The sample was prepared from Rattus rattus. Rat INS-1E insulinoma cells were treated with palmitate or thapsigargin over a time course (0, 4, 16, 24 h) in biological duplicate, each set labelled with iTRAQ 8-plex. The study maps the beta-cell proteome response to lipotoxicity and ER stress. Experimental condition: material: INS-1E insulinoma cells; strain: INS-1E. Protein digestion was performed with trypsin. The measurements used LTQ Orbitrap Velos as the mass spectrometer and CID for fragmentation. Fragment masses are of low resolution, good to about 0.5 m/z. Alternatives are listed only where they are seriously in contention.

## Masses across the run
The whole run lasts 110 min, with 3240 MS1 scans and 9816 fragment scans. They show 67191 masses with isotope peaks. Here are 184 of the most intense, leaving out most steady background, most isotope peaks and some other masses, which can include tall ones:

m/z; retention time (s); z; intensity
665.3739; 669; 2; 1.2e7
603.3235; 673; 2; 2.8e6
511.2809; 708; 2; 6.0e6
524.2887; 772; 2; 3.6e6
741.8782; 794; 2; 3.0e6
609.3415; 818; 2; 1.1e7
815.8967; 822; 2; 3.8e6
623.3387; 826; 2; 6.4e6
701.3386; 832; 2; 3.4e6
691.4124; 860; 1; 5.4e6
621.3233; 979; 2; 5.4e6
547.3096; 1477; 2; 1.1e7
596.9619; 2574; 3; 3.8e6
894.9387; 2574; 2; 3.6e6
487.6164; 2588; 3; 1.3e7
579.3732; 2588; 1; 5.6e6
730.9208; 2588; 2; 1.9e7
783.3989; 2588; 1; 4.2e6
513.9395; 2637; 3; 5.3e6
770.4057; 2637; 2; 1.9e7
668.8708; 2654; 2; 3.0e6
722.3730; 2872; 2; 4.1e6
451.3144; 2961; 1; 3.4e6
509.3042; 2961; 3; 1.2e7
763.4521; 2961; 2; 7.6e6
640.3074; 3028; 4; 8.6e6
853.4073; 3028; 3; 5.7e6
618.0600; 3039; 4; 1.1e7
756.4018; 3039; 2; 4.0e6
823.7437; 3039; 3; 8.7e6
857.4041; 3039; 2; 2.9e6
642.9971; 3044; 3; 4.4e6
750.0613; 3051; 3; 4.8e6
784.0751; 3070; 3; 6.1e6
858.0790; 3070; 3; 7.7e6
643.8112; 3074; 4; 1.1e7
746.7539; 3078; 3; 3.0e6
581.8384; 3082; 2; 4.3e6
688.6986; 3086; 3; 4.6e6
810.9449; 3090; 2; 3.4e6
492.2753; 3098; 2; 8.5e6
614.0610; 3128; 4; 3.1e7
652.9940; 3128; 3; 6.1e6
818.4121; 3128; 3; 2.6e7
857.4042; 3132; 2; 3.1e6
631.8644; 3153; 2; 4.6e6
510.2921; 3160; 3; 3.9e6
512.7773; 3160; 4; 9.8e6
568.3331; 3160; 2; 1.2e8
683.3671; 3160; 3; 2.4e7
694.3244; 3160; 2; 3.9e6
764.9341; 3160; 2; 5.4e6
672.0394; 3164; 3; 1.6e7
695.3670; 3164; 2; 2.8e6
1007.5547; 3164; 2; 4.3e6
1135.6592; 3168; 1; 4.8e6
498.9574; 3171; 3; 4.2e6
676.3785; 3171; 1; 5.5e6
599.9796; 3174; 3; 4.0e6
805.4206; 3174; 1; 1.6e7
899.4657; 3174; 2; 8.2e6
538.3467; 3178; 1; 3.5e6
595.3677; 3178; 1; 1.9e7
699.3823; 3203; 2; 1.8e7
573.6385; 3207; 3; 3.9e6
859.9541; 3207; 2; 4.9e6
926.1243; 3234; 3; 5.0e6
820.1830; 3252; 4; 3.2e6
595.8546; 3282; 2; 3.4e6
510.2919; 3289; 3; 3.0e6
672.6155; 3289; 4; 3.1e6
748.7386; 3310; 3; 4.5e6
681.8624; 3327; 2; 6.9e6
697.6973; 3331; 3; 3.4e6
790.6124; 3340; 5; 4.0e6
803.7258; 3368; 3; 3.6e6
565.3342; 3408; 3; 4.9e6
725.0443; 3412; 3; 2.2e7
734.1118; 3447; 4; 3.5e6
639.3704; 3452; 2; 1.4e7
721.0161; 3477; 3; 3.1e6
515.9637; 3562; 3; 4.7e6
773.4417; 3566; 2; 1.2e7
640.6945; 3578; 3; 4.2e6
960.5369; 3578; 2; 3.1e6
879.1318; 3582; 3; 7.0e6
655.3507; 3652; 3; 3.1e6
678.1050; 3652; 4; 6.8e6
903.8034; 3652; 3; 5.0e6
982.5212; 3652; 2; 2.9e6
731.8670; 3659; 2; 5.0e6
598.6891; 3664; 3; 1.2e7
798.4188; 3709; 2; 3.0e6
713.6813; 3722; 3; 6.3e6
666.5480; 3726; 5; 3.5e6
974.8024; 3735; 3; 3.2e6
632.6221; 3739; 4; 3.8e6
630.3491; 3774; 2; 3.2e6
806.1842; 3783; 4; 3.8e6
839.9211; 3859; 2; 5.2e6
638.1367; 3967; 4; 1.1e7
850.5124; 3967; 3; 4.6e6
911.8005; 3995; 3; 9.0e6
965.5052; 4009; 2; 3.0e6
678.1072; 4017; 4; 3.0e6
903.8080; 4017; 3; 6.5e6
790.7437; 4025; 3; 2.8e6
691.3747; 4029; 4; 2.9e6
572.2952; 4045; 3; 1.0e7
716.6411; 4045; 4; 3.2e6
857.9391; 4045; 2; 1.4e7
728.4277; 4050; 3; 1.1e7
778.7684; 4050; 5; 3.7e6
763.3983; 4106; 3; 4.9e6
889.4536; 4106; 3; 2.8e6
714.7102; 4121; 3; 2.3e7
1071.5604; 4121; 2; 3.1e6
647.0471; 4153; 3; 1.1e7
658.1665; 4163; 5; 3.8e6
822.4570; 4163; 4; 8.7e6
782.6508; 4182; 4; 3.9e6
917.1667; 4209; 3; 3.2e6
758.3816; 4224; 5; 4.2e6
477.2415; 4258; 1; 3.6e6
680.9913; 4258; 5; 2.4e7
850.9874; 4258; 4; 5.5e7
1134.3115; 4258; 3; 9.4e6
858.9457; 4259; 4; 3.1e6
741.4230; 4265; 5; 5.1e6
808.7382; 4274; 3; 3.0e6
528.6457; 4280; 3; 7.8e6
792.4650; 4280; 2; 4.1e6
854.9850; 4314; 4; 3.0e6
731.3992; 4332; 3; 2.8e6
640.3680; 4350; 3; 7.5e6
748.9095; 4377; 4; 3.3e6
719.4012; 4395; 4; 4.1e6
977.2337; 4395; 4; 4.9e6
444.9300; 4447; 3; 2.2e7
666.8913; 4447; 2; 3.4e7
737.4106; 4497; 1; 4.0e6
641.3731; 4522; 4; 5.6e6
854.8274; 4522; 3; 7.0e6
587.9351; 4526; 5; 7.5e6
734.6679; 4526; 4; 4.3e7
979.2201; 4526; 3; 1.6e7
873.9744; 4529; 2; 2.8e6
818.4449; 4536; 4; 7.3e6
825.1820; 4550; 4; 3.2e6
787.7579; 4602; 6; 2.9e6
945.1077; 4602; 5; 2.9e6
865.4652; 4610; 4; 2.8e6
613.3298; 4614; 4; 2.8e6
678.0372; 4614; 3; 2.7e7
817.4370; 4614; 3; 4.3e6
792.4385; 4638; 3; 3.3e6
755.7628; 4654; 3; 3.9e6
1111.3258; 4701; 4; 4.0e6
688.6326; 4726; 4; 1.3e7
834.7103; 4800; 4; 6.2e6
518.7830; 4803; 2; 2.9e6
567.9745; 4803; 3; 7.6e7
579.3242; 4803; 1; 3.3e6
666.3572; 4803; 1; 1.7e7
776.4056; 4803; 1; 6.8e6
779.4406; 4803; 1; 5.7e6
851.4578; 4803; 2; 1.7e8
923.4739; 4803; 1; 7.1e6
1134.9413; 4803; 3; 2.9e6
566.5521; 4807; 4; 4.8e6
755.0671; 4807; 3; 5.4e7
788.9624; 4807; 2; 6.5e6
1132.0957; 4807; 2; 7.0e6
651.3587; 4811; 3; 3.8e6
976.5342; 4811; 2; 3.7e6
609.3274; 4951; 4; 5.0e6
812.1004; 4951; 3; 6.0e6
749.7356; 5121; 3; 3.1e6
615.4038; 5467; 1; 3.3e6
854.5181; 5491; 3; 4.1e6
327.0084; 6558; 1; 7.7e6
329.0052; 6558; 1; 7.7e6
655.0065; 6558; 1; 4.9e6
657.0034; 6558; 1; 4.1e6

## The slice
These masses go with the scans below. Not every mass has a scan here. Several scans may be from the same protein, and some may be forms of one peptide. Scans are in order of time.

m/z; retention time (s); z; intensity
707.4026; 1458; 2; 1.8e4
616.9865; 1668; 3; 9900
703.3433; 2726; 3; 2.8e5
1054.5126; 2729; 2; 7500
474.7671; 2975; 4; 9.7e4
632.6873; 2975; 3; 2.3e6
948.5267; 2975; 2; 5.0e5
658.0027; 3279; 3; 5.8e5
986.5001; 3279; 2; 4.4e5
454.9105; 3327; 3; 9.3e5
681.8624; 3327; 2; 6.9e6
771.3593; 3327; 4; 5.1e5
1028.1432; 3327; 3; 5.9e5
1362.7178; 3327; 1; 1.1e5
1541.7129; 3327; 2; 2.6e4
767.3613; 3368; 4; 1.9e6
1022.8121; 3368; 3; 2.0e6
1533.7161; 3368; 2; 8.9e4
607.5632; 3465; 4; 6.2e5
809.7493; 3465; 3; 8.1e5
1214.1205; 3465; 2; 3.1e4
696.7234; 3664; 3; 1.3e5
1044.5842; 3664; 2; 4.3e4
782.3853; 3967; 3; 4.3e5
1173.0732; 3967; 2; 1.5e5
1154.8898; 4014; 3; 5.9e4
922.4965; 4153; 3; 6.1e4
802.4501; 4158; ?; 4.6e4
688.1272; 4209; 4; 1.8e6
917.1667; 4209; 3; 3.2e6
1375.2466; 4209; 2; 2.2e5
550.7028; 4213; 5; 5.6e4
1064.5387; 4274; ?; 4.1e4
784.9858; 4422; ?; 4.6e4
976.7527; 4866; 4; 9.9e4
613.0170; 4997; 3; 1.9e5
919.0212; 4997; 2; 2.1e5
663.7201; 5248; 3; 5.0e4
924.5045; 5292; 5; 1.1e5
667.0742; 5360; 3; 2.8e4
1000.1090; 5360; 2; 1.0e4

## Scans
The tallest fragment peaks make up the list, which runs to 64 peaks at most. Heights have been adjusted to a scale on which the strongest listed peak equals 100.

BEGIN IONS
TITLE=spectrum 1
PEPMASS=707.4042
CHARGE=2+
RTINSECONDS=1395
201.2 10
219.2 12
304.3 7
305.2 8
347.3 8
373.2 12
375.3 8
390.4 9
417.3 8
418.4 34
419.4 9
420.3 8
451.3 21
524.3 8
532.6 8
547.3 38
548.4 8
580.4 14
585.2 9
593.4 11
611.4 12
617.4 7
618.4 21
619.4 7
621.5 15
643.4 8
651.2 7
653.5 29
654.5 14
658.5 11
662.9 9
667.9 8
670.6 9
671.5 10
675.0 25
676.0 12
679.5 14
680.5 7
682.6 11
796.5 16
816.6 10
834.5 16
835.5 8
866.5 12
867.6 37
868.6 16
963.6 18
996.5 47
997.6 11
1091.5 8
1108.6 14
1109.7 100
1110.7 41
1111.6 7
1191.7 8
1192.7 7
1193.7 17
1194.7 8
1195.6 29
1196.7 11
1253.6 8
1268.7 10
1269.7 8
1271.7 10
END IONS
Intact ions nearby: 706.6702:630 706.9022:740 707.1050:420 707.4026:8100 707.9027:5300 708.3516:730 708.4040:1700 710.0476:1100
Proposed peptides:
1. (+304.21)-LEASEEK(+304.21) (probable)
Protein: Histidine--tRNA ligase, cytoplasmic (Hars1, Q4QQV4, Rattus norvegicus)
Fragment assignments: 390.4 a1; 418.4 b1; 419.4 b1 13C; 451.3 y1; 547.3 b2; 548.4 b2 13C; 580.4 y2; 618.4 b3; 619.4 b3 13C; 796.5 y4; 834.5 b5; 835.5 b5 13C; 867.6 y5; 868.6 y5 13C; 963.6 b6; 996.5 y6; 997.6 y6 13C

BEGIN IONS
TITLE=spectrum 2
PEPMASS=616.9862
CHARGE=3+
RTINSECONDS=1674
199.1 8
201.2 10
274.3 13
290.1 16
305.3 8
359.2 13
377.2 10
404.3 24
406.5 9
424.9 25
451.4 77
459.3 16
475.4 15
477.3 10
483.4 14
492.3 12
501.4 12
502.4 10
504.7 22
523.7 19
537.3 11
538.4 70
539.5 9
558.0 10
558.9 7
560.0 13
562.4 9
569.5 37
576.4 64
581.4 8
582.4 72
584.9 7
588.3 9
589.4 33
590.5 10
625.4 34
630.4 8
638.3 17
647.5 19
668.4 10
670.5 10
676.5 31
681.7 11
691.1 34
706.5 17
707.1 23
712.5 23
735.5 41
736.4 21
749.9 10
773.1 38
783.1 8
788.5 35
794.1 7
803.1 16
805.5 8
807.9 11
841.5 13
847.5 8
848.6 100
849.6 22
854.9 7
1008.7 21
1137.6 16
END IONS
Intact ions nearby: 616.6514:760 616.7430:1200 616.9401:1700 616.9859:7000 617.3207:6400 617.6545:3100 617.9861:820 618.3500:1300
Proposed peptides:
1. (+304.21)-TAEEIC(+57.02)ESSSK(+304.21) (confident)
Protein: GTP-binding protein 2 (Gtpbp2, A6JIT1, Rattus norvegicus)
Fragment assignments: 406.5 b1; 424.9 b5^2; 451.4 y1; 459.3 b2-H2O; 477.3 b2; 492.3 y6-H2O^2; 501.4 y6^2; 504.7 b6^2; 538.4 y2; 539.5 y2 13C; 558.0 y7^2; 569.5 b7^2; 588.3 b3-H2O; 625.4 y3; 647.5 b9-H2O^2; 691.1 b10-H2O^2; 712.5 y4; 735.5 b4; 736.4 b4 13C; 841.5 y5; 848.6 b5; 849.6 b5 13C; 1008.7 b6; 1137.6 b7

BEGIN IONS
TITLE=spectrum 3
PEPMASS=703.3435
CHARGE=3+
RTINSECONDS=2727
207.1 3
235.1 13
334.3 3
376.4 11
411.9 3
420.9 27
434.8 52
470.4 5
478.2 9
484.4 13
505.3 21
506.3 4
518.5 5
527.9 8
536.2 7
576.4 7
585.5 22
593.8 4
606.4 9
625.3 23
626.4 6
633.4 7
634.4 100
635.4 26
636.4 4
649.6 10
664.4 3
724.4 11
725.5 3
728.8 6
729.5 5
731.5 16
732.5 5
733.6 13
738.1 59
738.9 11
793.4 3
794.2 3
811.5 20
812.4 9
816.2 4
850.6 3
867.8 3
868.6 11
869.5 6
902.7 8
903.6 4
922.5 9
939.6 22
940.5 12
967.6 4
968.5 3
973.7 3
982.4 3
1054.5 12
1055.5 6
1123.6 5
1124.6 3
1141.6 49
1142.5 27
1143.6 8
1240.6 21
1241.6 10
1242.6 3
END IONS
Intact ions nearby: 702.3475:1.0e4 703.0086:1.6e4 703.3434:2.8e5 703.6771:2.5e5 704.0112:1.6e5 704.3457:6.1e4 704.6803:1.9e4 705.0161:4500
Proposed peptides:
1. (+304.21)-AEEPHVSDQSVFSSER (confident)
Protein: Solute carrier family 25 member 3 (Tmpo, A0A8I6AFR4, Rattus norvegicus)
Fragment assignments: 376.4 b1; 434.8 b5^2; 470.4 y8^2; 478.2 y4; 484.4 b6^2; 505.3 b2; 506.3 b2 13C; 576.4 b8-H2O^2; 585.5 b8^2; 606.4 a3; 625.3 y5; 626.4 y5 13C; 634.4 b3; 635.4 b3 13C; 649.6 b9^2; 724.4 y6; 725.5 y6 13C; 731.5 b4; 732.5 b4 13C; 733.6 b11-H2O^2; 738.1 y13^2; 811.5 y7; 812.4 y7 13C; 816.2 b12^2; 868.6 b5; 869.5 b5 13C; 922.5 y8-NH3; 939.6 y8; 940.5 y8 13C; 967.6 b6; 968.5 b6 13C; 1054.5 y9 or b7; 1123.6 y10-H2O; 1141.6 y10; 1142.5 y10 13C; 1240.6 y11; 1241.6 y11 13C

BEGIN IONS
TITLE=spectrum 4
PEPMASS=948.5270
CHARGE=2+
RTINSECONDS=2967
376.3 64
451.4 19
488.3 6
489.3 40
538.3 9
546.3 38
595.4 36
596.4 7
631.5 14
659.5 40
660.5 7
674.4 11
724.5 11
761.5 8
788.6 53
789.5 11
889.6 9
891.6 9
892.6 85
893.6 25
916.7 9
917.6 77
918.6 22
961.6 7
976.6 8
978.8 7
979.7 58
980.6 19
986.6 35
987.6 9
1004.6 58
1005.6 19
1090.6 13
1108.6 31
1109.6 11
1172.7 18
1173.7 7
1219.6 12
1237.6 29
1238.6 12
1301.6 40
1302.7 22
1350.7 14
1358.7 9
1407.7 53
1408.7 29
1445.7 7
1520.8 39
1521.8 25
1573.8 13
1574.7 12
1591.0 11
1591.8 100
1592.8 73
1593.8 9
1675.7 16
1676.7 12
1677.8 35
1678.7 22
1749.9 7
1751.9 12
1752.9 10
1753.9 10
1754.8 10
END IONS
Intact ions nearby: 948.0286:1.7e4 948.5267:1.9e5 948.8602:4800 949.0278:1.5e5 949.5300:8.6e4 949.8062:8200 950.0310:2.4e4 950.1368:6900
Proposed peptides:
1. (+304.21)-ALGLEESPAEGSK(+304.21) (confident)
Protein: Microtubule-associated protein 1A (Map1a, P34926, Rattus norvegicus)
Fragment assignments: 376.3 b1; 451.4 y1; 489.3 b2; 538.3 y2; 546.3 b3; 595.4 y3; 596.4 y3 13C; 631.5 a4; 659.5 b4; 660.5 b4 13C; 724.5 y4; 788.6 b5; 789.5 b5 13C; 892.6 y6; 893.6 y6 13C; 917.6 b6; 918.6 b6 13C; 961.6 y7-H2O; 976.6 a7; 979.7 y7; 980.6 y7 13C; 986.6 b7-H2O; 987.6 b7-H2O 13C; 1004.6 b7; 1005.6 b7 13C; 1090.6 y8-H2O; 1108.6 y8; 1109.6 y8 13C; 1172.7 b9; 1173.7 b9 13C; 1219.6 y9-H2O; 1237.6 y9; 1238.6 y9 13C; 1301.6 b10; 1302.7 b10 13C; 1350.7 y10; 1358.7 b11; 1407.7 y11; 1408.7 y11 13C; 1445.7 b12; 1520.8 y12; 1521.8 y12 13C

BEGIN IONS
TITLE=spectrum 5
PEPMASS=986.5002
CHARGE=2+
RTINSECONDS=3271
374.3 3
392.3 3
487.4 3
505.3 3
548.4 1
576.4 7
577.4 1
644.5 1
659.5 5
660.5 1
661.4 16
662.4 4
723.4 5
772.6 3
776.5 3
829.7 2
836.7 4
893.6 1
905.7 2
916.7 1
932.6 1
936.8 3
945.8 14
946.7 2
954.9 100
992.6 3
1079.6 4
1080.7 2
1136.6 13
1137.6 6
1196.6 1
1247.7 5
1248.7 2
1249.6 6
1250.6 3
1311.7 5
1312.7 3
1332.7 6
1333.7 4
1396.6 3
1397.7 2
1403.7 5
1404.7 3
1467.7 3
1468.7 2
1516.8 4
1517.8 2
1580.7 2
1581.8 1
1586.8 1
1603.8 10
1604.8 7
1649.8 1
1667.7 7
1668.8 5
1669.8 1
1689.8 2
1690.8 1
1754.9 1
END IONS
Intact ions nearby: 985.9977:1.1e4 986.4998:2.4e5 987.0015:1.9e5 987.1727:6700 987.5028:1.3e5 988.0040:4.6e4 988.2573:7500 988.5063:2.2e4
Proposed peptides:
1. (+304.21)-SLAM(+15.99)LGSSEDNTALSR (confident)
Protein: Sorting nexin-1 (Snx1, Q99N27, Rattus norvegicus)
Fragment assignments: 392.3 b1; 487.4 b2-H2O; 505.3 b2; 548.4 a3; 576.4 b3; 577.4 b3 13C; 661.4 y6; 662.4 y6 13C; 723.4 b4; 776.5 y7; 836.7 b5; 992.6 y9; 1079.6 y10; 1080.7 y10 13C; 1136.6 y11; 1137.6 y11 13C; 1249.6 y12; 1250.6 y12 13C; 1311.7 b10; 1312.7 b10 13C; 1396.6 y13; 1397.7 y13 13C; 1467.7 y14; 1468.7 y14 13C

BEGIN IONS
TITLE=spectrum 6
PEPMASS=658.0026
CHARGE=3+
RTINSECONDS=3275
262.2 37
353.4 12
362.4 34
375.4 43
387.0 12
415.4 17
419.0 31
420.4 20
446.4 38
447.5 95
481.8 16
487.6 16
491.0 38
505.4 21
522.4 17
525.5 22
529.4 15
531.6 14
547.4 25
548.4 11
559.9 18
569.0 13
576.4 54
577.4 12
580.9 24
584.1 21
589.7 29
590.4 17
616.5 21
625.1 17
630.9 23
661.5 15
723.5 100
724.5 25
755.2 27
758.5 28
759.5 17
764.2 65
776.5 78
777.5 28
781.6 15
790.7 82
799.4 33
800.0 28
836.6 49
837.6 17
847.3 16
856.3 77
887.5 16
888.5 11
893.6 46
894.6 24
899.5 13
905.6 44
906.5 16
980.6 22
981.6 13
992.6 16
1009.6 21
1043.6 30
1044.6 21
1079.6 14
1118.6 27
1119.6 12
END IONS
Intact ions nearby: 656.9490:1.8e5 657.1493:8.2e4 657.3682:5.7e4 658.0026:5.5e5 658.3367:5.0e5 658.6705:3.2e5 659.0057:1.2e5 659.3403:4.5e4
The same neutral mass as scan 5, in a different charge state and at about the same time. The peaks in common include scan 5's b2, b3, b4, b5, y6, y7, y9 and y10.
Proposed peptides:
1. (+304.21)-SLAM(+15.99)LGSSEDNTALSR (confident)
Protein: Sorting nexin-1 (Snx1, Q99N27, Rattus norvegicus)
Fragment assignments: 262.2 y2; 375.4 y3; 446.4 y4; 491.0 b7^2; 505.4 b2; 525.5 b8-H2O^2; 529.4 y5-H2O; 547.4 y5; 569.0 y11^2; 576.4 b3; 577.4 b3 13C; 661.5 y6; 723.5 b4; 724.5 b4 13C; 755.2 b12-H2O^2; 758.5 y7-H2O; 764.2 b12^2; 776.5 y7; 777.5 y7 13C; 790.7 y15^2 or b13-H2O^2; 799.4 b13^2; 836.6 b5; 837.6 b5 13C; 856.3 b14^2; 887.5 y8-H2O; 888.5 y8-H2O 13C; 893.6 b6; 894.6 b6 13C; 899.5 b15^2; 905.6 y8; 906.5 y8 13C; 980.6 b7; 981.6 b7 13C; 992.6 y9; 1079.6 y10

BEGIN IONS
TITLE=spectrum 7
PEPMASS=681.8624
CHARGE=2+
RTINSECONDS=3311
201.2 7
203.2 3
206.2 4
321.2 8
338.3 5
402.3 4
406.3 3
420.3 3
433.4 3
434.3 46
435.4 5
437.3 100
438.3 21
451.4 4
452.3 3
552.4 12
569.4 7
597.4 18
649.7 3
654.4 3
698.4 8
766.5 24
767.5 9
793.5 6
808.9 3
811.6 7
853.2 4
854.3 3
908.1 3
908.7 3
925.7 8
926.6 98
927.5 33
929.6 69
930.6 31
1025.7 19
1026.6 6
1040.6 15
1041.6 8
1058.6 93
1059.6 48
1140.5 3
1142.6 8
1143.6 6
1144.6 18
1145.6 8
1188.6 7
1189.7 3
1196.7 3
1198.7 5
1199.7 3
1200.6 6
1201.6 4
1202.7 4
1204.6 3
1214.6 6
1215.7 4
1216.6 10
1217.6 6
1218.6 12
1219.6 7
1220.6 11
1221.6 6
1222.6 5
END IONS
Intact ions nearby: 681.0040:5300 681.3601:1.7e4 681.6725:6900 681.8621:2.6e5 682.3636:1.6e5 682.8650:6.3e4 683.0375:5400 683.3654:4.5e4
Proposed peptides:
1. (+304.21)-EYTLDVYR (confident)
Protein: Tyrosine--tRNA ligase, cytoplasmic (Yars1, Q4KM49, Rattus norvegicus)
Fragment assignments: 321.2 y2-NH3; 338.3 y2; 406.3 a1; 420.3 y3-NH3; 434.3 b1; 435.4 b1 13C; 437.3 y3; 438.3 y3 13C; 552.4 y4; 569.4 a2; 597.4 b2; 698.4 b3; 766.5 y6; 767.5 y6 13C; 793.5 b4-H2O; 811.6 b4; 926.6 b5; 927.5 b5 13C; 929.6 y7; 930.6 y7 13C; 1025.7 b6; 1026.6 b6 13C; 1188.6 b7; 1189.7 b7 13C

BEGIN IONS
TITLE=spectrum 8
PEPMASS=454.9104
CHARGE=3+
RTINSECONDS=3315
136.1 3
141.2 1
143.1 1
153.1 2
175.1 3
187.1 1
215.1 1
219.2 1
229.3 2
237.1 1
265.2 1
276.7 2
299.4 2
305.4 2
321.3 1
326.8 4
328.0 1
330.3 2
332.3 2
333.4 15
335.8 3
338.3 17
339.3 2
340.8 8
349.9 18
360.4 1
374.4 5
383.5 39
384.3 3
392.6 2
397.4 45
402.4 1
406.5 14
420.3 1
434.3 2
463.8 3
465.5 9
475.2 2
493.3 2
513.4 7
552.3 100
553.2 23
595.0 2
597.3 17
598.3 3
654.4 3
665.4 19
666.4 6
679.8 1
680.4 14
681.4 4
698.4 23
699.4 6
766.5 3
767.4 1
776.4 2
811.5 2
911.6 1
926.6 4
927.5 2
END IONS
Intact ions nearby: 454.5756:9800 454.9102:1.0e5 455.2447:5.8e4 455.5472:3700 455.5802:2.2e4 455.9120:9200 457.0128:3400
Same neutral mass as scan 7, at another charge and at about the same time. The peaks in common include scan 7's b2, b3, b5, y2, y4 and y6.
Proposed peptides:
1. (+304.21)-EYTLDVYR (confident)
Protein: Tyrosine--tRNA ligase, cytoplasmic (Yars1, Q4KM49, Rattus norvegicus)
Fragment assignments: 136.1 immonium Y; 175.1 y1; 276.7 y4^2; 333.4 y5^2; 338.3 y2; 349.9 b3^2; 383.5 y6^2; 397.4 b4-H2O^2; 406.5 b4^2; 463.8 b5^2; 465.5 y7^2; 513.4 b6^2; 552.3 y4; 553.2 y4 13C; 597.3 b2; 598.3 b2 13C; 665.4 y5; 666.4 y5 13C; 680.4 b3-H2O; 681.4 b3-H2O 13C; 698.4 b3; 699.4 b3 13C; 766.5 y6; 767.4 y6 13C; 926.6 b5; 927.5 b5 13C

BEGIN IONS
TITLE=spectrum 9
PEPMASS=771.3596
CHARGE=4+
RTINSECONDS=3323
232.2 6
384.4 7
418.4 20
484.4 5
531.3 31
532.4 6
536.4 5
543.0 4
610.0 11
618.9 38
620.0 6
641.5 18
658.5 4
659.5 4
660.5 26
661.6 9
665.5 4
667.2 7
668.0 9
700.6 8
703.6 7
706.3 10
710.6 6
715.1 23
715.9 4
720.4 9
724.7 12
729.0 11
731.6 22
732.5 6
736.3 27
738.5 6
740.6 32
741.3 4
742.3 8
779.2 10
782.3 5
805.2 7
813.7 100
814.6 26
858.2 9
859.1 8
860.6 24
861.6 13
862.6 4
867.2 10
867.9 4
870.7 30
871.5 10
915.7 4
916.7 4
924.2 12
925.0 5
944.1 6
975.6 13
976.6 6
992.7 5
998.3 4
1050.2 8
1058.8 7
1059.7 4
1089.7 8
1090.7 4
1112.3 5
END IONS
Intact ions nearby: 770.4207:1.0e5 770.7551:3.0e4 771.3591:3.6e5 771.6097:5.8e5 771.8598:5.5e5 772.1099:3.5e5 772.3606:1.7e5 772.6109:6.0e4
Proposed peptides:
1. (+304.21)-LIEAEDNM(+15.99)NC(+57.02)QM(+31.99)SNITVTYRDGR (probable)
Protein: Small nuclear ribonucleoprotein Sm D3 (Snrpd3, A0ABK0L1P4, Rattus norvegicus)
Fragment assignments: 232.2 y2; 384.4 y6^2; 418.4 b1; 484.4 y8^2; 531.3 b2; 532.4 b2 13C; 618.9 b8^2; 641.5 y11^2; 660.5 b3; 661.6 b3 13C; 731.6 b4; 732.5 b4 13C; 858.2 y14-H2O^2; 860.6 b5; 861.6 b5 13C; 867.2 y14^2; 924.2 y15^2; 975.6 b6; 976.6 b6 13C; 1058.8 b15^2; 1089.7 b7; 1090.7 b7 13C

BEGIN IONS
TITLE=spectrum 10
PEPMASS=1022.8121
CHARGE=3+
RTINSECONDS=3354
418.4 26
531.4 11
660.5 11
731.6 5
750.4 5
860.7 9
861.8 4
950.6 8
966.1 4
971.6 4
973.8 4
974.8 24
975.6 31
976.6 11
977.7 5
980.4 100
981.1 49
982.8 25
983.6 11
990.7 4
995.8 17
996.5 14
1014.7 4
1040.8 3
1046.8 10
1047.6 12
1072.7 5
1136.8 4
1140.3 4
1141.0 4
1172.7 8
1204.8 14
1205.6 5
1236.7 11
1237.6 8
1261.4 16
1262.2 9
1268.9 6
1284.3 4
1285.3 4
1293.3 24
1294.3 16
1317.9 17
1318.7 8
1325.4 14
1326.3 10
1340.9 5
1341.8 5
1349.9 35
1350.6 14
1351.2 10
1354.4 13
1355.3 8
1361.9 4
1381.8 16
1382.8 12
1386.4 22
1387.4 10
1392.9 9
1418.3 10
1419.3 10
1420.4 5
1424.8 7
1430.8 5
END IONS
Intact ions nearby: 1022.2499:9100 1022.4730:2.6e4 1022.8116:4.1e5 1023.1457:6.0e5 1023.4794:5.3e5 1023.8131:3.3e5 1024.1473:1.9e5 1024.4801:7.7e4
Compared with scan 9, this peptide measures about 15.99 Da lighter. Recurring here: scan 9's b1, b2, b3, b4, b5 and b6.
Proposed peptides:
1. (+304.21)-LIEAEDNM(+15.99)NC(+57.02)QM(+15.99)SNITVTYRDGR (probable)
Protein: Small nuclear ribonucleoprotein Sm D3 (Snrpd3, A0ABK0L1P4, Rattus norvegicus)
Fragment assignments: 418.4 b1; 531.4 b2; 660.5 b3; 731.6 b4; 750.4 y6-NH3; 860.7 b5; 861.8 b5 13C; 975.6 b6; 976.6 b6 13C; 980.4 y16-H2O^2; 1046.8 y17^2; 1236.7 b8; 1237.6 b8 13C; 1325.4 y22^2; 1350.6 b9; 1418.3 b21^2

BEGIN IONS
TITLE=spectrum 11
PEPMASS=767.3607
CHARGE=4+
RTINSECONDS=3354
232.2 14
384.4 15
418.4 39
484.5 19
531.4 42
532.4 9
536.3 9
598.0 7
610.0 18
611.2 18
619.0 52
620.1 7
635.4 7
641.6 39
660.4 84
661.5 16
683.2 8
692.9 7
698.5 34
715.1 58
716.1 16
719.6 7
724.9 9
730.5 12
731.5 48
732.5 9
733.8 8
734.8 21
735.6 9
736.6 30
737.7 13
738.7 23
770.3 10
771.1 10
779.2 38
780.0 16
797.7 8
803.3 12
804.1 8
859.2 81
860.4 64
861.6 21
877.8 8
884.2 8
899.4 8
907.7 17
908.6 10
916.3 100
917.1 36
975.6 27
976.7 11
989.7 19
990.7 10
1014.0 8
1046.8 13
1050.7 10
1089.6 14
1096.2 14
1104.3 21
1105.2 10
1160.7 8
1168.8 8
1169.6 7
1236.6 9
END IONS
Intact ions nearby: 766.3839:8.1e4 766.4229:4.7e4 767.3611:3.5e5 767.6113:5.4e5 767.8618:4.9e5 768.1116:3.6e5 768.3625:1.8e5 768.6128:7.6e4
The same neutral mass as scan 10, at another charge and at about the same time. Recurring here: scan 10's b1, b2, b3, b4, b6, b8 and y17^2.
Proposed peptides:
1. (+304.21)-LIEAEDNM(+15.99)NC(+57.02)QM(+15.99)SNITVTYRDGR (confident)
Protein: Small nuclear ribonucleoprotein Sm D3 (Snrpd3, A0ABK0L1P4, Rattus norvegicus)
Fragment assignments: 232.2 y2; 384.4 y6^2; 418.4 b1; 484.5 y8^2; 531.4 b2; 532.4 b2 13C; 598.0 y10^2; 611.2 y15^3; 619.0 b8^2; 641.6 y11^2; 660.4 b3; 661.5 b3 13C; 715.1 y12^2; 731.5 b4; 732.5 b4 13C; 736.6 y18^3; 779.2 y13^2; 803.3 y20^3; 859.2 y14^2; 916.3 y15^2; 975.6 b6; 976.7 b6 13C; 989.7 y16^2; 1046.8 y17^2; 1050.7 b15^2; 1089.6 b7; 1104.3 y18^2; 1168.8 y19^2; 1236.6 b8

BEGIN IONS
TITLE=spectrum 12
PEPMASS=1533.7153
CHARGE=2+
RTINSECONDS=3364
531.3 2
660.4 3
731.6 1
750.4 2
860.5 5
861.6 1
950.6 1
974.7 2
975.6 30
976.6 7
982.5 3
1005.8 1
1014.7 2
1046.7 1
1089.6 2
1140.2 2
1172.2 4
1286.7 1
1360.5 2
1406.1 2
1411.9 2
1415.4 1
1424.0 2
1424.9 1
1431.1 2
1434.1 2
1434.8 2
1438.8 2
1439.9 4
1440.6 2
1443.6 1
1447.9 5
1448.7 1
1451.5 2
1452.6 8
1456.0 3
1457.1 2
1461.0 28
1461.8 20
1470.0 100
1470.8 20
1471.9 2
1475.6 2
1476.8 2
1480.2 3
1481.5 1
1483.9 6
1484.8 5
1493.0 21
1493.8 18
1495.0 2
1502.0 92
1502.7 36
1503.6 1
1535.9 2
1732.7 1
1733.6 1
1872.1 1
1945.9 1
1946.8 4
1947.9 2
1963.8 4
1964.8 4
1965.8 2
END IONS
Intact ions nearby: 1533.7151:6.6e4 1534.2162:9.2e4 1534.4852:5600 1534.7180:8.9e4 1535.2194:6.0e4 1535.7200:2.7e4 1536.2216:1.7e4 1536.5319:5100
Same neutral mass as scan 10, at another charge and at about the same time. Shared peaks include that scan's b2, b3, b5 and b6.
Proposed peptides:
1. (+304.21)-LIEAEDNM(+15.99)NC(+57.02)QM(+15.99)SNITVTYRDGR (probable)
Protein: Small nuclear ribonucleoprotein Sm D3 (Snrpd3, A0ABK0L1P4, Rattus norvegicus)
Fragment assignments: 531.3 b2; 660.4 b3; 860.5 b5; 861.6 b5 13C; 975.6 b6; 976.6 b6 13C

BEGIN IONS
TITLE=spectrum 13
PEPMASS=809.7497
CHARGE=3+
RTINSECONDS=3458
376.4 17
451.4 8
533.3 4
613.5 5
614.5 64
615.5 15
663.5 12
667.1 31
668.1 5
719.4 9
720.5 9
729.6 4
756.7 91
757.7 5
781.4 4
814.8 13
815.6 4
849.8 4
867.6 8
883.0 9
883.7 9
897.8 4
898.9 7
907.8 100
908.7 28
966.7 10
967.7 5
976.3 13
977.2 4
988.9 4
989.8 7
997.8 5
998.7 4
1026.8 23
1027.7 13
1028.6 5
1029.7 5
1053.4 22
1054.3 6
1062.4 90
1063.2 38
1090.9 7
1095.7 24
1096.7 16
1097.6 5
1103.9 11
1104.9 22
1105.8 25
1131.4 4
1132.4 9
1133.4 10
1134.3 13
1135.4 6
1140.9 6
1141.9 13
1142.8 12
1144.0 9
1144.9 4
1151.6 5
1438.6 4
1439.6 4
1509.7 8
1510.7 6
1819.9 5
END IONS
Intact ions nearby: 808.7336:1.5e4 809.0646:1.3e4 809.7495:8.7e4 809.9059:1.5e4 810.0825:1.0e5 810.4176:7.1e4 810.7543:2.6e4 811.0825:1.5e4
Proposed peptides:
1. (+304.21)-ATGEGFVEFRNDADYK(+304.21) (confident)
Protein: RNA-binding protein 12 (Rbm12, A0A9K3Y8G9, Rattus norvegicus)
Fragment assignments: 376.4 b1; 451.4 y1; 614.5 y2; 615.5 y2 13C; 663.5 b4; 667.1 y8^2; 720.5 b5; 729.6 y3; 756.7 b11^2; 814.8 b12^2; 867.6 b6; 883.0 y12^2; 907.8 b14^2; 966.7 b7; 967.7 b7 13C; 976.3 y14^2; 988.9 b15^2; 1026.8 y15^2; 1095.7 b8; 1096.7 b8 13C

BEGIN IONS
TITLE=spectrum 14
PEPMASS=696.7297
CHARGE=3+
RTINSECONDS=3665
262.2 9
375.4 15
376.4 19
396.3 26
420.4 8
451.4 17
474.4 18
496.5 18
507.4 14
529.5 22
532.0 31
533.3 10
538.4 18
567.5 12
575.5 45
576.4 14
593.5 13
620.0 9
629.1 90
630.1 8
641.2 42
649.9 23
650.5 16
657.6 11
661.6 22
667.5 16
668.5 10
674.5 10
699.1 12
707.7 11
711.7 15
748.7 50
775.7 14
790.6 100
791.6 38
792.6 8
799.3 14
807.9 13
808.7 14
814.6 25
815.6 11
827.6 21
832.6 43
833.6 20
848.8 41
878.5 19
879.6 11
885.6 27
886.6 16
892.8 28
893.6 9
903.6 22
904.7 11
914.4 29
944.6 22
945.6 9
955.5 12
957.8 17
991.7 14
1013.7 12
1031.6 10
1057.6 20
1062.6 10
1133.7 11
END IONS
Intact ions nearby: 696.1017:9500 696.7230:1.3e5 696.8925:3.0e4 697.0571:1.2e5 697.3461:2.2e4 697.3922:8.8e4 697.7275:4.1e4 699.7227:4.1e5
Proposed peptides:
1. (+304.21)-DIQEPGLQAGTVTVISR (probable)
Protein: Nectin cell adhesion molecule 2 (Nectin2, Q5FVC5, Rattus norvegicus)
Fragment assignments: 262.2 y2; 375.4 y3; 420.4 b1; 474.4 y4; 575.5 y5; 576.4 y5 13C; 593.5 b8^2; 629.1 b9^2; 641.2 y13-H2O^2; 649.9 y13^2; 657.6 b10^2; 661.6 b3; 674.5 y6; 699.1 b11-H2O^2; 748.7 b12-H2O^2; 775.7 y7; 790.6 b4; 791.6 b4 13C; 832.6 y8; 833.6 y8 13C; 848.8 b14-H2O^2; 903.6 y9; 904.7 y9 13C; 914.4 b15^2; 944.6 b6; 945.6 b6 13C; 957.8 b16^2; 1031.6 y10; 1057.6 b7

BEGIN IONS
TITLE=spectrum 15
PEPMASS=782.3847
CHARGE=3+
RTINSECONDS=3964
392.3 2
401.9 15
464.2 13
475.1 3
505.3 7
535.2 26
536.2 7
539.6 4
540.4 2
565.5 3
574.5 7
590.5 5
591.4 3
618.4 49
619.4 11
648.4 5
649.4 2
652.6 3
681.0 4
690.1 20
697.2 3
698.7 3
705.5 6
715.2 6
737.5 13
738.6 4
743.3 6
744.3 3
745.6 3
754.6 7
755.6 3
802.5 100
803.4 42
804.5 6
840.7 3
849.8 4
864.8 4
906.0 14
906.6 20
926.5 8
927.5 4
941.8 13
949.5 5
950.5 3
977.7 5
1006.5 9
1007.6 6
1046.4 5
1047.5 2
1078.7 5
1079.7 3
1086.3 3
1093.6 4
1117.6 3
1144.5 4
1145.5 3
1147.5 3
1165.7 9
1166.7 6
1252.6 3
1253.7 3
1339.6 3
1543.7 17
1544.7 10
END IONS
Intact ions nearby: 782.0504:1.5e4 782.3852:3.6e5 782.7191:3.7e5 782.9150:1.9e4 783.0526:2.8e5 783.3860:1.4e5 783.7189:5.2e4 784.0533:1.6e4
Proposed peptides:
1. (+304.21)-SLLFPDTSSSGM(+15.99)PGLAC(+57.02)ER (confident)
Protein: Crystallin beta-gamma domain containing 3 (Crybg3, M0RDY6, Rattus norvegicus)
Fragment assignments: 392.3 b1; 401.9 y7^2; 464.2 y3; 505.3 b2; 535.2 y4; 536.2 y4 13C; 590.5 a3; 618.4 b3; 619.4 b3 13C; 648.4 y5; 649.4 y5 13C; 690.1 b11-H2O^2; 705.5 y6; 737.5 a4; 802.5 y7; 803.4 y7 13C; 906.0 b15^2; 941.8 b16^2; 949.5 y8; 950.5 y8 13C; 1006.5 y9; 1007.6 y9 13C; 1078.7 b7; 1079.7 b7 13C; 1093.6 y10; 1147.5 b8-H2O; 1165.7 b8; 1166.7 b8 13C; 1252.6 b9; 1253.7 b9 13C; 1339.6 b10; 1543.7 b12; 1544.7 b12 13C

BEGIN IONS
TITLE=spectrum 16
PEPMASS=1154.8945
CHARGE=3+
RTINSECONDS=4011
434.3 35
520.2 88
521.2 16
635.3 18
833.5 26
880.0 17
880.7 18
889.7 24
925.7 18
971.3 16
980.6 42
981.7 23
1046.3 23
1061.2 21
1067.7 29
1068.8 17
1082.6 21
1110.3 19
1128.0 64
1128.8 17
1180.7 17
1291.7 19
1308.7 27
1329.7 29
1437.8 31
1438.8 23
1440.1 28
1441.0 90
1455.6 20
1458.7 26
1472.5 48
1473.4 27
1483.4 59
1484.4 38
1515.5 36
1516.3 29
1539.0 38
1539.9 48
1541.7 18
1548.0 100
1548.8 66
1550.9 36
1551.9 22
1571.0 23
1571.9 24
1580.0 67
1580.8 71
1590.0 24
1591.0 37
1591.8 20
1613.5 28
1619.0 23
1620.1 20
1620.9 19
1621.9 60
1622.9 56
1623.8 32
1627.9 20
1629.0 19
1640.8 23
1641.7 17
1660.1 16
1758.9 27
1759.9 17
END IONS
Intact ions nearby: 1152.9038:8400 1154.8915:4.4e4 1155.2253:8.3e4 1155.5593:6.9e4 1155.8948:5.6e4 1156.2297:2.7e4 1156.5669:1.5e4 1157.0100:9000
Proposed peptides:
1. (+304.21)-EGGGNNFYGEEM(+15.99)VHALEQLK(+304.21)DSEER (confident)
Protein: Glutathione synthetase (Gss, P46413, Rattus norvegicus)
Fragment assignments: 434.3 b1; 520.2 y4; 521.2 y4 13C; 635.3 y5; 833.5 b6; 880.0 y12^2; 980.6 b7; 981.7 b7 13C; 1067.7 y15^2 or y6; 1180.7 y7; 1291.7 y8-NH3; 1308.7 y8; 1329.7 b10; 1437.8 y9; 1438.8 y9 13C; 1472.5 b21^2; 1515.5 y24^2; 1550.9 y10; 1551.9 y10 13C; 1580.0 b23^2; 1621.9 y11; 1622.9 y11 13C; 1758.9 y12; 1759.9 y12 13C

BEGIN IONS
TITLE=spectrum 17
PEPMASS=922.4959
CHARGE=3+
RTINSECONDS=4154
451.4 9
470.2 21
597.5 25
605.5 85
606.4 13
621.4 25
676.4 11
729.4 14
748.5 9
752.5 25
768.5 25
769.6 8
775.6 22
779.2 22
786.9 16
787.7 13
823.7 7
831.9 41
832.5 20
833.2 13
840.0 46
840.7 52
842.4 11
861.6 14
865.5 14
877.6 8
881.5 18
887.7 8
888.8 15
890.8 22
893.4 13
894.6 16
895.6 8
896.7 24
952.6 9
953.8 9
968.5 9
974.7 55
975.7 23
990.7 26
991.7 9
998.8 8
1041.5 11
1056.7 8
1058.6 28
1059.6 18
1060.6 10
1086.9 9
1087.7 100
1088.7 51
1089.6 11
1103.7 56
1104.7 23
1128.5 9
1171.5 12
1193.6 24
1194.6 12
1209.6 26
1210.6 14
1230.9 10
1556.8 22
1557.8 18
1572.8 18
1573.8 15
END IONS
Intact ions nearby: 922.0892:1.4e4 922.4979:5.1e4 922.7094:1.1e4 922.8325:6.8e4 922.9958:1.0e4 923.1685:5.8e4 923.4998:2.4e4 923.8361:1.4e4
Proposed peptides:
1. (+304.21)-SGLGELILPENEPGSSIM(+31.99)PGK(+304.21) (probable)
Protein: Fumarate hydratase, mitochondrial (Fh, P14408, Rattus norvegicus)
Fragment assignments: 451.4 y1; 605.5 y3; 606.4 y3 13C; 748.5 b5; 768.5 y4; 769.6 y4 13C; 779.2 b12^2; 840.0 y13^2; 861.6 b6; 881.5 y5; 896.7 y14^2; 968.5 y6; 974.7 b7; 975.7 b7 13C; 990.7 b17-H2O^2; 1087.7 b8; 1088.7 b8 13C; 1209.6 y9; 1210.6 y9 13C; 1556.8 b12; 1557.8 b12 13C

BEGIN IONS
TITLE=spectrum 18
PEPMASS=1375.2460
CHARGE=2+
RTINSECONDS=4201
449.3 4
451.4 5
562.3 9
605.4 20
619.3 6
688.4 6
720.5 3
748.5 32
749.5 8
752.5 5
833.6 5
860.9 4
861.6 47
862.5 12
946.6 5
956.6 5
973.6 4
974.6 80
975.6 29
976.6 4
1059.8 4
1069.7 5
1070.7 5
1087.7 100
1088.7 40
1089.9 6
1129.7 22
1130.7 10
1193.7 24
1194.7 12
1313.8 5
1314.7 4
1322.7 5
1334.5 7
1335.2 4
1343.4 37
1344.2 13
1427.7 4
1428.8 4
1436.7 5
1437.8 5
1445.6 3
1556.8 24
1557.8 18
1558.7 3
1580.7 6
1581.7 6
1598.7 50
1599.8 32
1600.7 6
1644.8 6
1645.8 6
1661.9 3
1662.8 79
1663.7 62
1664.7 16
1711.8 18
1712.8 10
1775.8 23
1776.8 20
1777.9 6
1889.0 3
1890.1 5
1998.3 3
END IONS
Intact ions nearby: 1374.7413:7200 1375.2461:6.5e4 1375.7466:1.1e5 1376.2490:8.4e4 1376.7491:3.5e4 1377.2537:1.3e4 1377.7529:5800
Relative to scan 17, the neutral mass is about 15.99 Da lighter. The peaks in common include scan 17's b5, b6, b7, b8, b12, y1 and y3. Moved by the same mass: that scan's y4 to 752.5, y9 to 1193.7.
Proposed peptides:
1. (+304.21)-SGLGELILPENEPGSSIM(+15.99)PGK(+304.21) (confident)
Protein: Fumarate hydratase, mitochondrial (Fh, P14408, Rattus norvegicus)
Fragment assignments: 449.3 b2; 451.4 y1; 562.3 b3; 605.4 y3; 619.3 b4; 720.5 a5; 748.5 b5; 749.5 b5 13C; 752.5 y4; 833.6 a6; 861.6 b6; 862.5 b6 13C; 946.6 a7; 956.6 b7-H2O; 974.6 b7; 975.6 b7 13C; 1059.8 a8; 1069.7 b8-H2O; 1070.7 b8-NH3; 1087.7 b8; 1088.7 b8 13C; 1193.7 y9; 1194.7 y9 13C; 1313.8 b10; 1314.7 b10 13C; 1322.7 y10; 1427.7 b11; 1428.8 b11 13C; 1436.7 y11; 1437.8 y11 13C; 1556.8 b12; 1557.8 b12 13C; 1644.8 y13-H2O; 1662.8 y13; 1663.7 y13 13C; 1775.8 y14; 1776.8 y14 13C; 1889.0 y15

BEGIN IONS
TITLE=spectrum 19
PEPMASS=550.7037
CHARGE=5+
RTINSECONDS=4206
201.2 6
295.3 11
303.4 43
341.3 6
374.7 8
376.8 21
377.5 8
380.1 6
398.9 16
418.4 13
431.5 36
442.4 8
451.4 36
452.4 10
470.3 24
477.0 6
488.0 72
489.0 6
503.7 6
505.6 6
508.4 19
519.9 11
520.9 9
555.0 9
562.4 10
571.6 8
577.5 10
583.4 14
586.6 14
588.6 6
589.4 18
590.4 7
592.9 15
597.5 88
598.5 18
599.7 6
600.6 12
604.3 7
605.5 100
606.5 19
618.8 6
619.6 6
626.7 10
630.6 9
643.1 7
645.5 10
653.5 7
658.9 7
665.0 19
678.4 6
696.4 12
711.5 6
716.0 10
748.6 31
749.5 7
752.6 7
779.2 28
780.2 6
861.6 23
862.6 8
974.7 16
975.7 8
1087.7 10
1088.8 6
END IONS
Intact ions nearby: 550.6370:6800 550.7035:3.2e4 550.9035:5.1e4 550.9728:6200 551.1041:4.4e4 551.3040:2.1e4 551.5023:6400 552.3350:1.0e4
The same neutral mass as scan 18, at another charge and at about the same time. Shared peaks include scan 18's b3, b5, b6, b7, b8, y1, y3 and y4.
Proposed peptides:
1. (+304.21)-SGLGELILPENEPGSSIM(+15.99)PGK(+304.21) (confident)
Protein: Fumarate hydratase, mitochondrial (Fh, P14408, Rattus norvegicus)
Fragment assignments: 303.4 y3^2; 376.8 y4^2; 431.5 b6^2; 451.4 y1; 452.4 y1 13C; 477.0 y6^2; 488.0 b7^2; 508.4 y2; 562.4 b3; 597.5 y9^2; 605.5 y3; 606.5 y3 13C; 748.6 b5; 749.5 b5 13C; 752.6 y4; 779.2 b12^2; 861.6 b6; 862.6 b6 13C; 974.7 b7; 975.7 b7 13C; 1087.7 b8; 1088.8 b8 13C

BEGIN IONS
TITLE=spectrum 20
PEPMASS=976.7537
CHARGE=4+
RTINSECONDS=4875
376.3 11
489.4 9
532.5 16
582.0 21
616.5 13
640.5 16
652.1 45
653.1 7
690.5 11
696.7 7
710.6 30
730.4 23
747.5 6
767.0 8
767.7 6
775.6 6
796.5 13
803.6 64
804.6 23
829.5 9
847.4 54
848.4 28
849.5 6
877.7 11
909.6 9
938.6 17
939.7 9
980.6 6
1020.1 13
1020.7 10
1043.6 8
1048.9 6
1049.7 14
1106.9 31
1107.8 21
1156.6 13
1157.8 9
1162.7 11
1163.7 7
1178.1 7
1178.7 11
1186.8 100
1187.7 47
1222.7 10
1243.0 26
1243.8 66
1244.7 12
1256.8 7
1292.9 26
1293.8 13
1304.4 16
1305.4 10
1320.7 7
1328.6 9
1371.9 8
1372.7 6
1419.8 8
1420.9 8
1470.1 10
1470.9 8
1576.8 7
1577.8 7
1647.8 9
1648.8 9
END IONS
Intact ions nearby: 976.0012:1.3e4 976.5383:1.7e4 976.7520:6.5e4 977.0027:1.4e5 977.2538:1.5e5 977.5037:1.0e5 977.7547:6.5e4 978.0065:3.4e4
Proposed peptides:
1. (+304.21)-ALSGGLYPVSAVLC(+57.02)DDDIM(+15.99)LTIK(+304.21)PGEHGSTY (confident)
Protein: Ornithine aminotransferase, mitochondrial (Oat, P04182, Rattus norvegicus)
Fragment assignments: 376.3 b1; 489.4 b2; 532.5 b8^2; 582.0 b9^2; 640.5 y9^2; 690.5 b5; 696.7 y10^2; 710.6 b12^2; 747.5 y11^2; 767.0 b13^2; 775.6 a6; 803.6 b6; 804.6 b6 13C; 829.5 y19^3 or y8-H2O; 847.4 y8; 848.4 y8 13C; 877.7 y13^2; 938.6 a7; 1048.9 y16^2; 1106.9 y17^2; 1162.7 b9; 1163.7 b9 13C; 1186.8 y18^2; 1243.0 y19^2; 1256.8 b21^2; 1292.9 y20^2; 1304.4 b22-H2O^2; 1320.7 b11; 1328.6 y21^2; 1371.9 y22^2; 1419.8 b12; 1470.1 y24^2

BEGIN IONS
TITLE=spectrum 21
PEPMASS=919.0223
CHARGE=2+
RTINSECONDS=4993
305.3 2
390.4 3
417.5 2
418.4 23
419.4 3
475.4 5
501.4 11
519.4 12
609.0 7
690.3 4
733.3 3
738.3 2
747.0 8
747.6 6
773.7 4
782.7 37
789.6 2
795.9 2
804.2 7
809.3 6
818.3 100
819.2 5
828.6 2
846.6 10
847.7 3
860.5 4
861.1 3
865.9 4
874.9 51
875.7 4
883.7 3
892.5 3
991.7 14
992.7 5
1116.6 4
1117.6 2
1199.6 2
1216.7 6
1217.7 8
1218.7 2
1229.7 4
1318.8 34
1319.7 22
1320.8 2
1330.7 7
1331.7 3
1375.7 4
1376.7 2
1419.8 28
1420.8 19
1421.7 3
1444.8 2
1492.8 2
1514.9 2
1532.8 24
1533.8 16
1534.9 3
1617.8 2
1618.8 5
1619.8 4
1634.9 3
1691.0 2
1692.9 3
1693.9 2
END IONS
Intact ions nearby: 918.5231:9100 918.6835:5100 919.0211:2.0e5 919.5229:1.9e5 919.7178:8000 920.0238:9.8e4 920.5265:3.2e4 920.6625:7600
Proposed peptides:
1. (+304.21)-LTPTEVRDYLAAIA (confident)
Protein: Proteasome subunit alpha type-2 (Psma2, P17220, Rattus norvegicus)
Fragment assignments: 390.4 a1; 418.4 b1; 419.4 b1 13C; 501.4 b2-H2O; 519.4 b2; 782.7 b11^2; 818.3 b12^2; 828.6 b5-H2O; 846.6 b5; 847.7 b5 13C; 874.9 b13^2; 892.5 y8; 991.7 y9; 992.7 y9 13C; 1199.6 b8-NH3; 1216.7 b8; 1318.8 y12; 1319.7 y12 13C; 1419.8 y13; 1420.8 y13 13C; 1492.8 b10; 1634.9 b12

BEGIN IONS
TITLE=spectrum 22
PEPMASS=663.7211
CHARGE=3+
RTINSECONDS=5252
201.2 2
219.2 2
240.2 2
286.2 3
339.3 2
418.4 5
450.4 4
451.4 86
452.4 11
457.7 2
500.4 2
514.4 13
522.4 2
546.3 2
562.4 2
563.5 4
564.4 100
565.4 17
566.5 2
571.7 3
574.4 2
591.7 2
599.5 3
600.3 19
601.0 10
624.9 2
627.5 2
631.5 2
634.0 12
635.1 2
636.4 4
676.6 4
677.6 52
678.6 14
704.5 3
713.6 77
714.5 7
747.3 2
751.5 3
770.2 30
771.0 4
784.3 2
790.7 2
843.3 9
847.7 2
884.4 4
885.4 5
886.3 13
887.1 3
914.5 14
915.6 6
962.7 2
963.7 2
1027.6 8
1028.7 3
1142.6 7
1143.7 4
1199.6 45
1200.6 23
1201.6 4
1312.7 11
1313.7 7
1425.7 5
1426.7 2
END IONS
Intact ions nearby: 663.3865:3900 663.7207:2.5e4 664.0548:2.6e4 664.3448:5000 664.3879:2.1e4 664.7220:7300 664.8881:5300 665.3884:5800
Proposed peptides: unassigned

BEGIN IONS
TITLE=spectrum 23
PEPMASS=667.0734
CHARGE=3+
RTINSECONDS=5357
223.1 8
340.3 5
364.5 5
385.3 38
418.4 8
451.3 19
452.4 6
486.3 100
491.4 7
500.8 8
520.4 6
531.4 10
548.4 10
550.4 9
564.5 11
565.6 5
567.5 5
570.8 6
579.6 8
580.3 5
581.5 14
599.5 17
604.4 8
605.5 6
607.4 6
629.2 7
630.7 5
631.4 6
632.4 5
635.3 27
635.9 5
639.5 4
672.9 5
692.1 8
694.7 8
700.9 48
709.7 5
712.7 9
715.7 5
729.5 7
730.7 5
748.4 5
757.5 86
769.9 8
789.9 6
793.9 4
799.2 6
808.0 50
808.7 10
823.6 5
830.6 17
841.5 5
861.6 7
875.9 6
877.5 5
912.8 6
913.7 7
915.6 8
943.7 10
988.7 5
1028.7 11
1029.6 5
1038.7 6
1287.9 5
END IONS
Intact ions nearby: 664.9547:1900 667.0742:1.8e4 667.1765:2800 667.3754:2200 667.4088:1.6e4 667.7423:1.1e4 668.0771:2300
Proposed peptides:
1. (+304.21)-LLLADLGGTELLTPLR (confident)
Protein: von Willebrand factor A domain-containing protein 5A (Vwa5al1, D4A1U8, Rattus norvegicus)
Fragment assignments: 385.3 y3; 418.4 b1; 486.3 y4; 531.4 b2; 581.5 y5-H2O; 599.5 y5; 700.9 b11^2; 712.7 y6; 715.7 b4; 757.5 b12^2; 808.0 b13^2; 823.6 y7-H2O; 830.6 b5; 841.5 y7; 943.7 b6; 1038.7 y10-H2O; 1287.9 b10

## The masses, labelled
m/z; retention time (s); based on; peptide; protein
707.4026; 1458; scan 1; (+304.21)-LEASEEK(+304.21); Hars1
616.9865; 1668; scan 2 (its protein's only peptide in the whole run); (+304.21)-TAEEIC(+57.02)ESSSK(+304.21); Gtpbp2 (rests on one peptide)
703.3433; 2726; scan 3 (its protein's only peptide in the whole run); (+304.21)-AEEPHVSDQSVFSSER; Tmpo (rests on one peptide)
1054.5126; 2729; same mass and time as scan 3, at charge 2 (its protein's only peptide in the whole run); (+304.21)-AEEPHVSDQSVFSSER; Tmpo (rests on one peptide)
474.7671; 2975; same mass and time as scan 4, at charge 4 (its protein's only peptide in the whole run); (+304.21)-ALGLEESPAEGSK(+304.21); Map1a (rests on one peptide)
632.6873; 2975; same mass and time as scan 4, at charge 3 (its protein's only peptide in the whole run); (+304.21)-ALGLEESPAEGSK(+304.21); Map1a (rests on one peptide)
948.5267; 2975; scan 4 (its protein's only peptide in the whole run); (+304.21)-ALGLEESPAEGSK(+304.21); Map1a (rests on one peptide)
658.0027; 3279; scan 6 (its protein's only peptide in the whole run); (+304.21)-SLAM(+15.99)LGSSEDNTALSR; Snx1 (rests on one peptide)
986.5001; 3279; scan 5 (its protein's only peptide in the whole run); (+304.21)-SLAM(+15.99)LGSSEDNTALSR; Snx1 (rests on one peptide)
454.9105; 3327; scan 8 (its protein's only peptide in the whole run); (+304.21)-EYTLDVYR; Yars1 (rests on one peptide)
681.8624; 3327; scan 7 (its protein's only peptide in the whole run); (+304.21)-EYTLDVYR; Yars1 (rests on one peptide)
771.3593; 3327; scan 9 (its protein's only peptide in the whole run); (+304.21)-LIEAEDNM(+15.99)NC(+57.02)QM(+31.99)SNITVTYRDGR; Snrpd3 (rests on one peptide)
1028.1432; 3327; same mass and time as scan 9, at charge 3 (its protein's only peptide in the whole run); (+304.21)-LIEAEDNM(+15.99)NC(+57.02)QM(+31.99)SNITVTYRDGR; Snrpd3 (rests on one peptide)
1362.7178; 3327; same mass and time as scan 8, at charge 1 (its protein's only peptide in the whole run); (+304.21)-EYTLDVYR; Yars1 (rests on one peptide)
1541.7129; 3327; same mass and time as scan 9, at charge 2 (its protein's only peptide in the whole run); (+304.21)-LIEAEDNM(+15.99)NC(+57.02)QM(+31.99)SNITVTYRDGR; Snrpd3 (rests on one peptide)
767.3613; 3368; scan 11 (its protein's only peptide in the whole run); (+304.21)-LIEAEDNM(+15.99)NC(+57.02)QM(+15.99)SNITVTYRDGR; Snrpd3 (rests on one peptide)
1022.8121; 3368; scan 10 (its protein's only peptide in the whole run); (+304.21)-LIEAEDNM(+15.99)NC(+57.02)QM(+15.99)SNITVTYRDGR; Snrpd3 (rests on one peptide)
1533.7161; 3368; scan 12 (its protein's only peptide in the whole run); (+304.21)-LIEAEDNM(+15.99)NC(+57.02)QM(+15.99)SNITVTYRDGR; Snrpd3 (rests on one peptide)
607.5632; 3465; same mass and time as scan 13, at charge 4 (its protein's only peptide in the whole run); (+304.21)-ATGEGFVEFRNDADYK(+304.21); Rbm12 (rests on one peptide)
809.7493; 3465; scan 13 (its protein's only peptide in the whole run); (+304.21)-ATGEGFVEFRNDADYK(+304.21); Rbm12 (rests on one peptide)
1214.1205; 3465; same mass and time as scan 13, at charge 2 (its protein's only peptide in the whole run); (+304.21)-ATGEGFVEFRNDADYK(+304.21); Rbm12 (rests on one peptide)
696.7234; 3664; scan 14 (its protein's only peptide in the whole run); (+304.21)-DIQEPGLQAGTVTVISR; Nectin2 (rests on one peptide)
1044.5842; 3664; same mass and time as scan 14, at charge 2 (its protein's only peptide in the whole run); (+304.21)-DIQEPGLQAGTVTVISR; Nectin2 (rests on one peptide)
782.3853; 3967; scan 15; (+304.21)-SLLFPDTSSSGM(+15.99)PGLAC(+57.02)ER; Crybg3
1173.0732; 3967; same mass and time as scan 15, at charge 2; (+304.21)-SLLFPDTSSSGM(+15.99)PGLAC(+57.02)ER; Crybg3
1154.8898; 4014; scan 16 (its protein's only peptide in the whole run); (+304.21)-EGGGNNFYGEEM(+15.99)VHALEQLK(+304.21)DSEER; Gss (rests on one peptide)
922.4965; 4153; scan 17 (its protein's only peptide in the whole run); (+304.21)-SGLGELILPENEPGSSIM(+31.99)PGK(+304.21); Fh (rests on one peptide)
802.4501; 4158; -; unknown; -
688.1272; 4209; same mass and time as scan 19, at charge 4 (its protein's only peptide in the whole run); (+304.21)-SGLGELILPENEPGSSIM(+15.99)PGK(+304.21); Fh (rests on one peptide)
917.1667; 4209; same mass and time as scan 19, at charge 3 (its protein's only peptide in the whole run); (+304.21)-SGLGELILPENEPGSSIM(+15.99)PGK(+304.21); Fh (rests on one peptide)
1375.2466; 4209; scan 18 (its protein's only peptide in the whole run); (+304.21)-SGLGELILPENEPGSSIM(+15.99)PGK(+304.21); Fh (rests on one peptide)
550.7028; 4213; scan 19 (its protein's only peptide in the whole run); (+304.21)-SGLGELILPENEPGSSIM(+15.99)PGK(+304.21); Fh (rests on one peptide)
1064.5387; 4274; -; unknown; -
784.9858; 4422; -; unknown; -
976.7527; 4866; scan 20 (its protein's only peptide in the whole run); (+304.21)-ALSGGLYPVSAVLC(+57.02)DDDIM(+15.99)LTIK(+304.21)PGEHGSTY; Oat (rests on one peptide)
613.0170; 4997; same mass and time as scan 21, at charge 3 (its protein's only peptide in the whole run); (+304.21)-LTPTEVRDYLAAIA; Psma2 (rests on one peptide)
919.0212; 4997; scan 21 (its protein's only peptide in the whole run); (+304.21)-LTPTEVRDYLAAIA; Psma2 (rests on one peptide)
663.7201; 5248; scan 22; unknown; -
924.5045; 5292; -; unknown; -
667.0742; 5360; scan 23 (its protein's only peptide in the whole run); (+304.21)-LLLADLGGTELLTPLR; Vwa5al1 (rests on one peptide)
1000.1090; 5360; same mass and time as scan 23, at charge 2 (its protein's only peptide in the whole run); (+304.21)-LLLADLGGTELLTPLR; Vwa5al1 (rests on one peptide)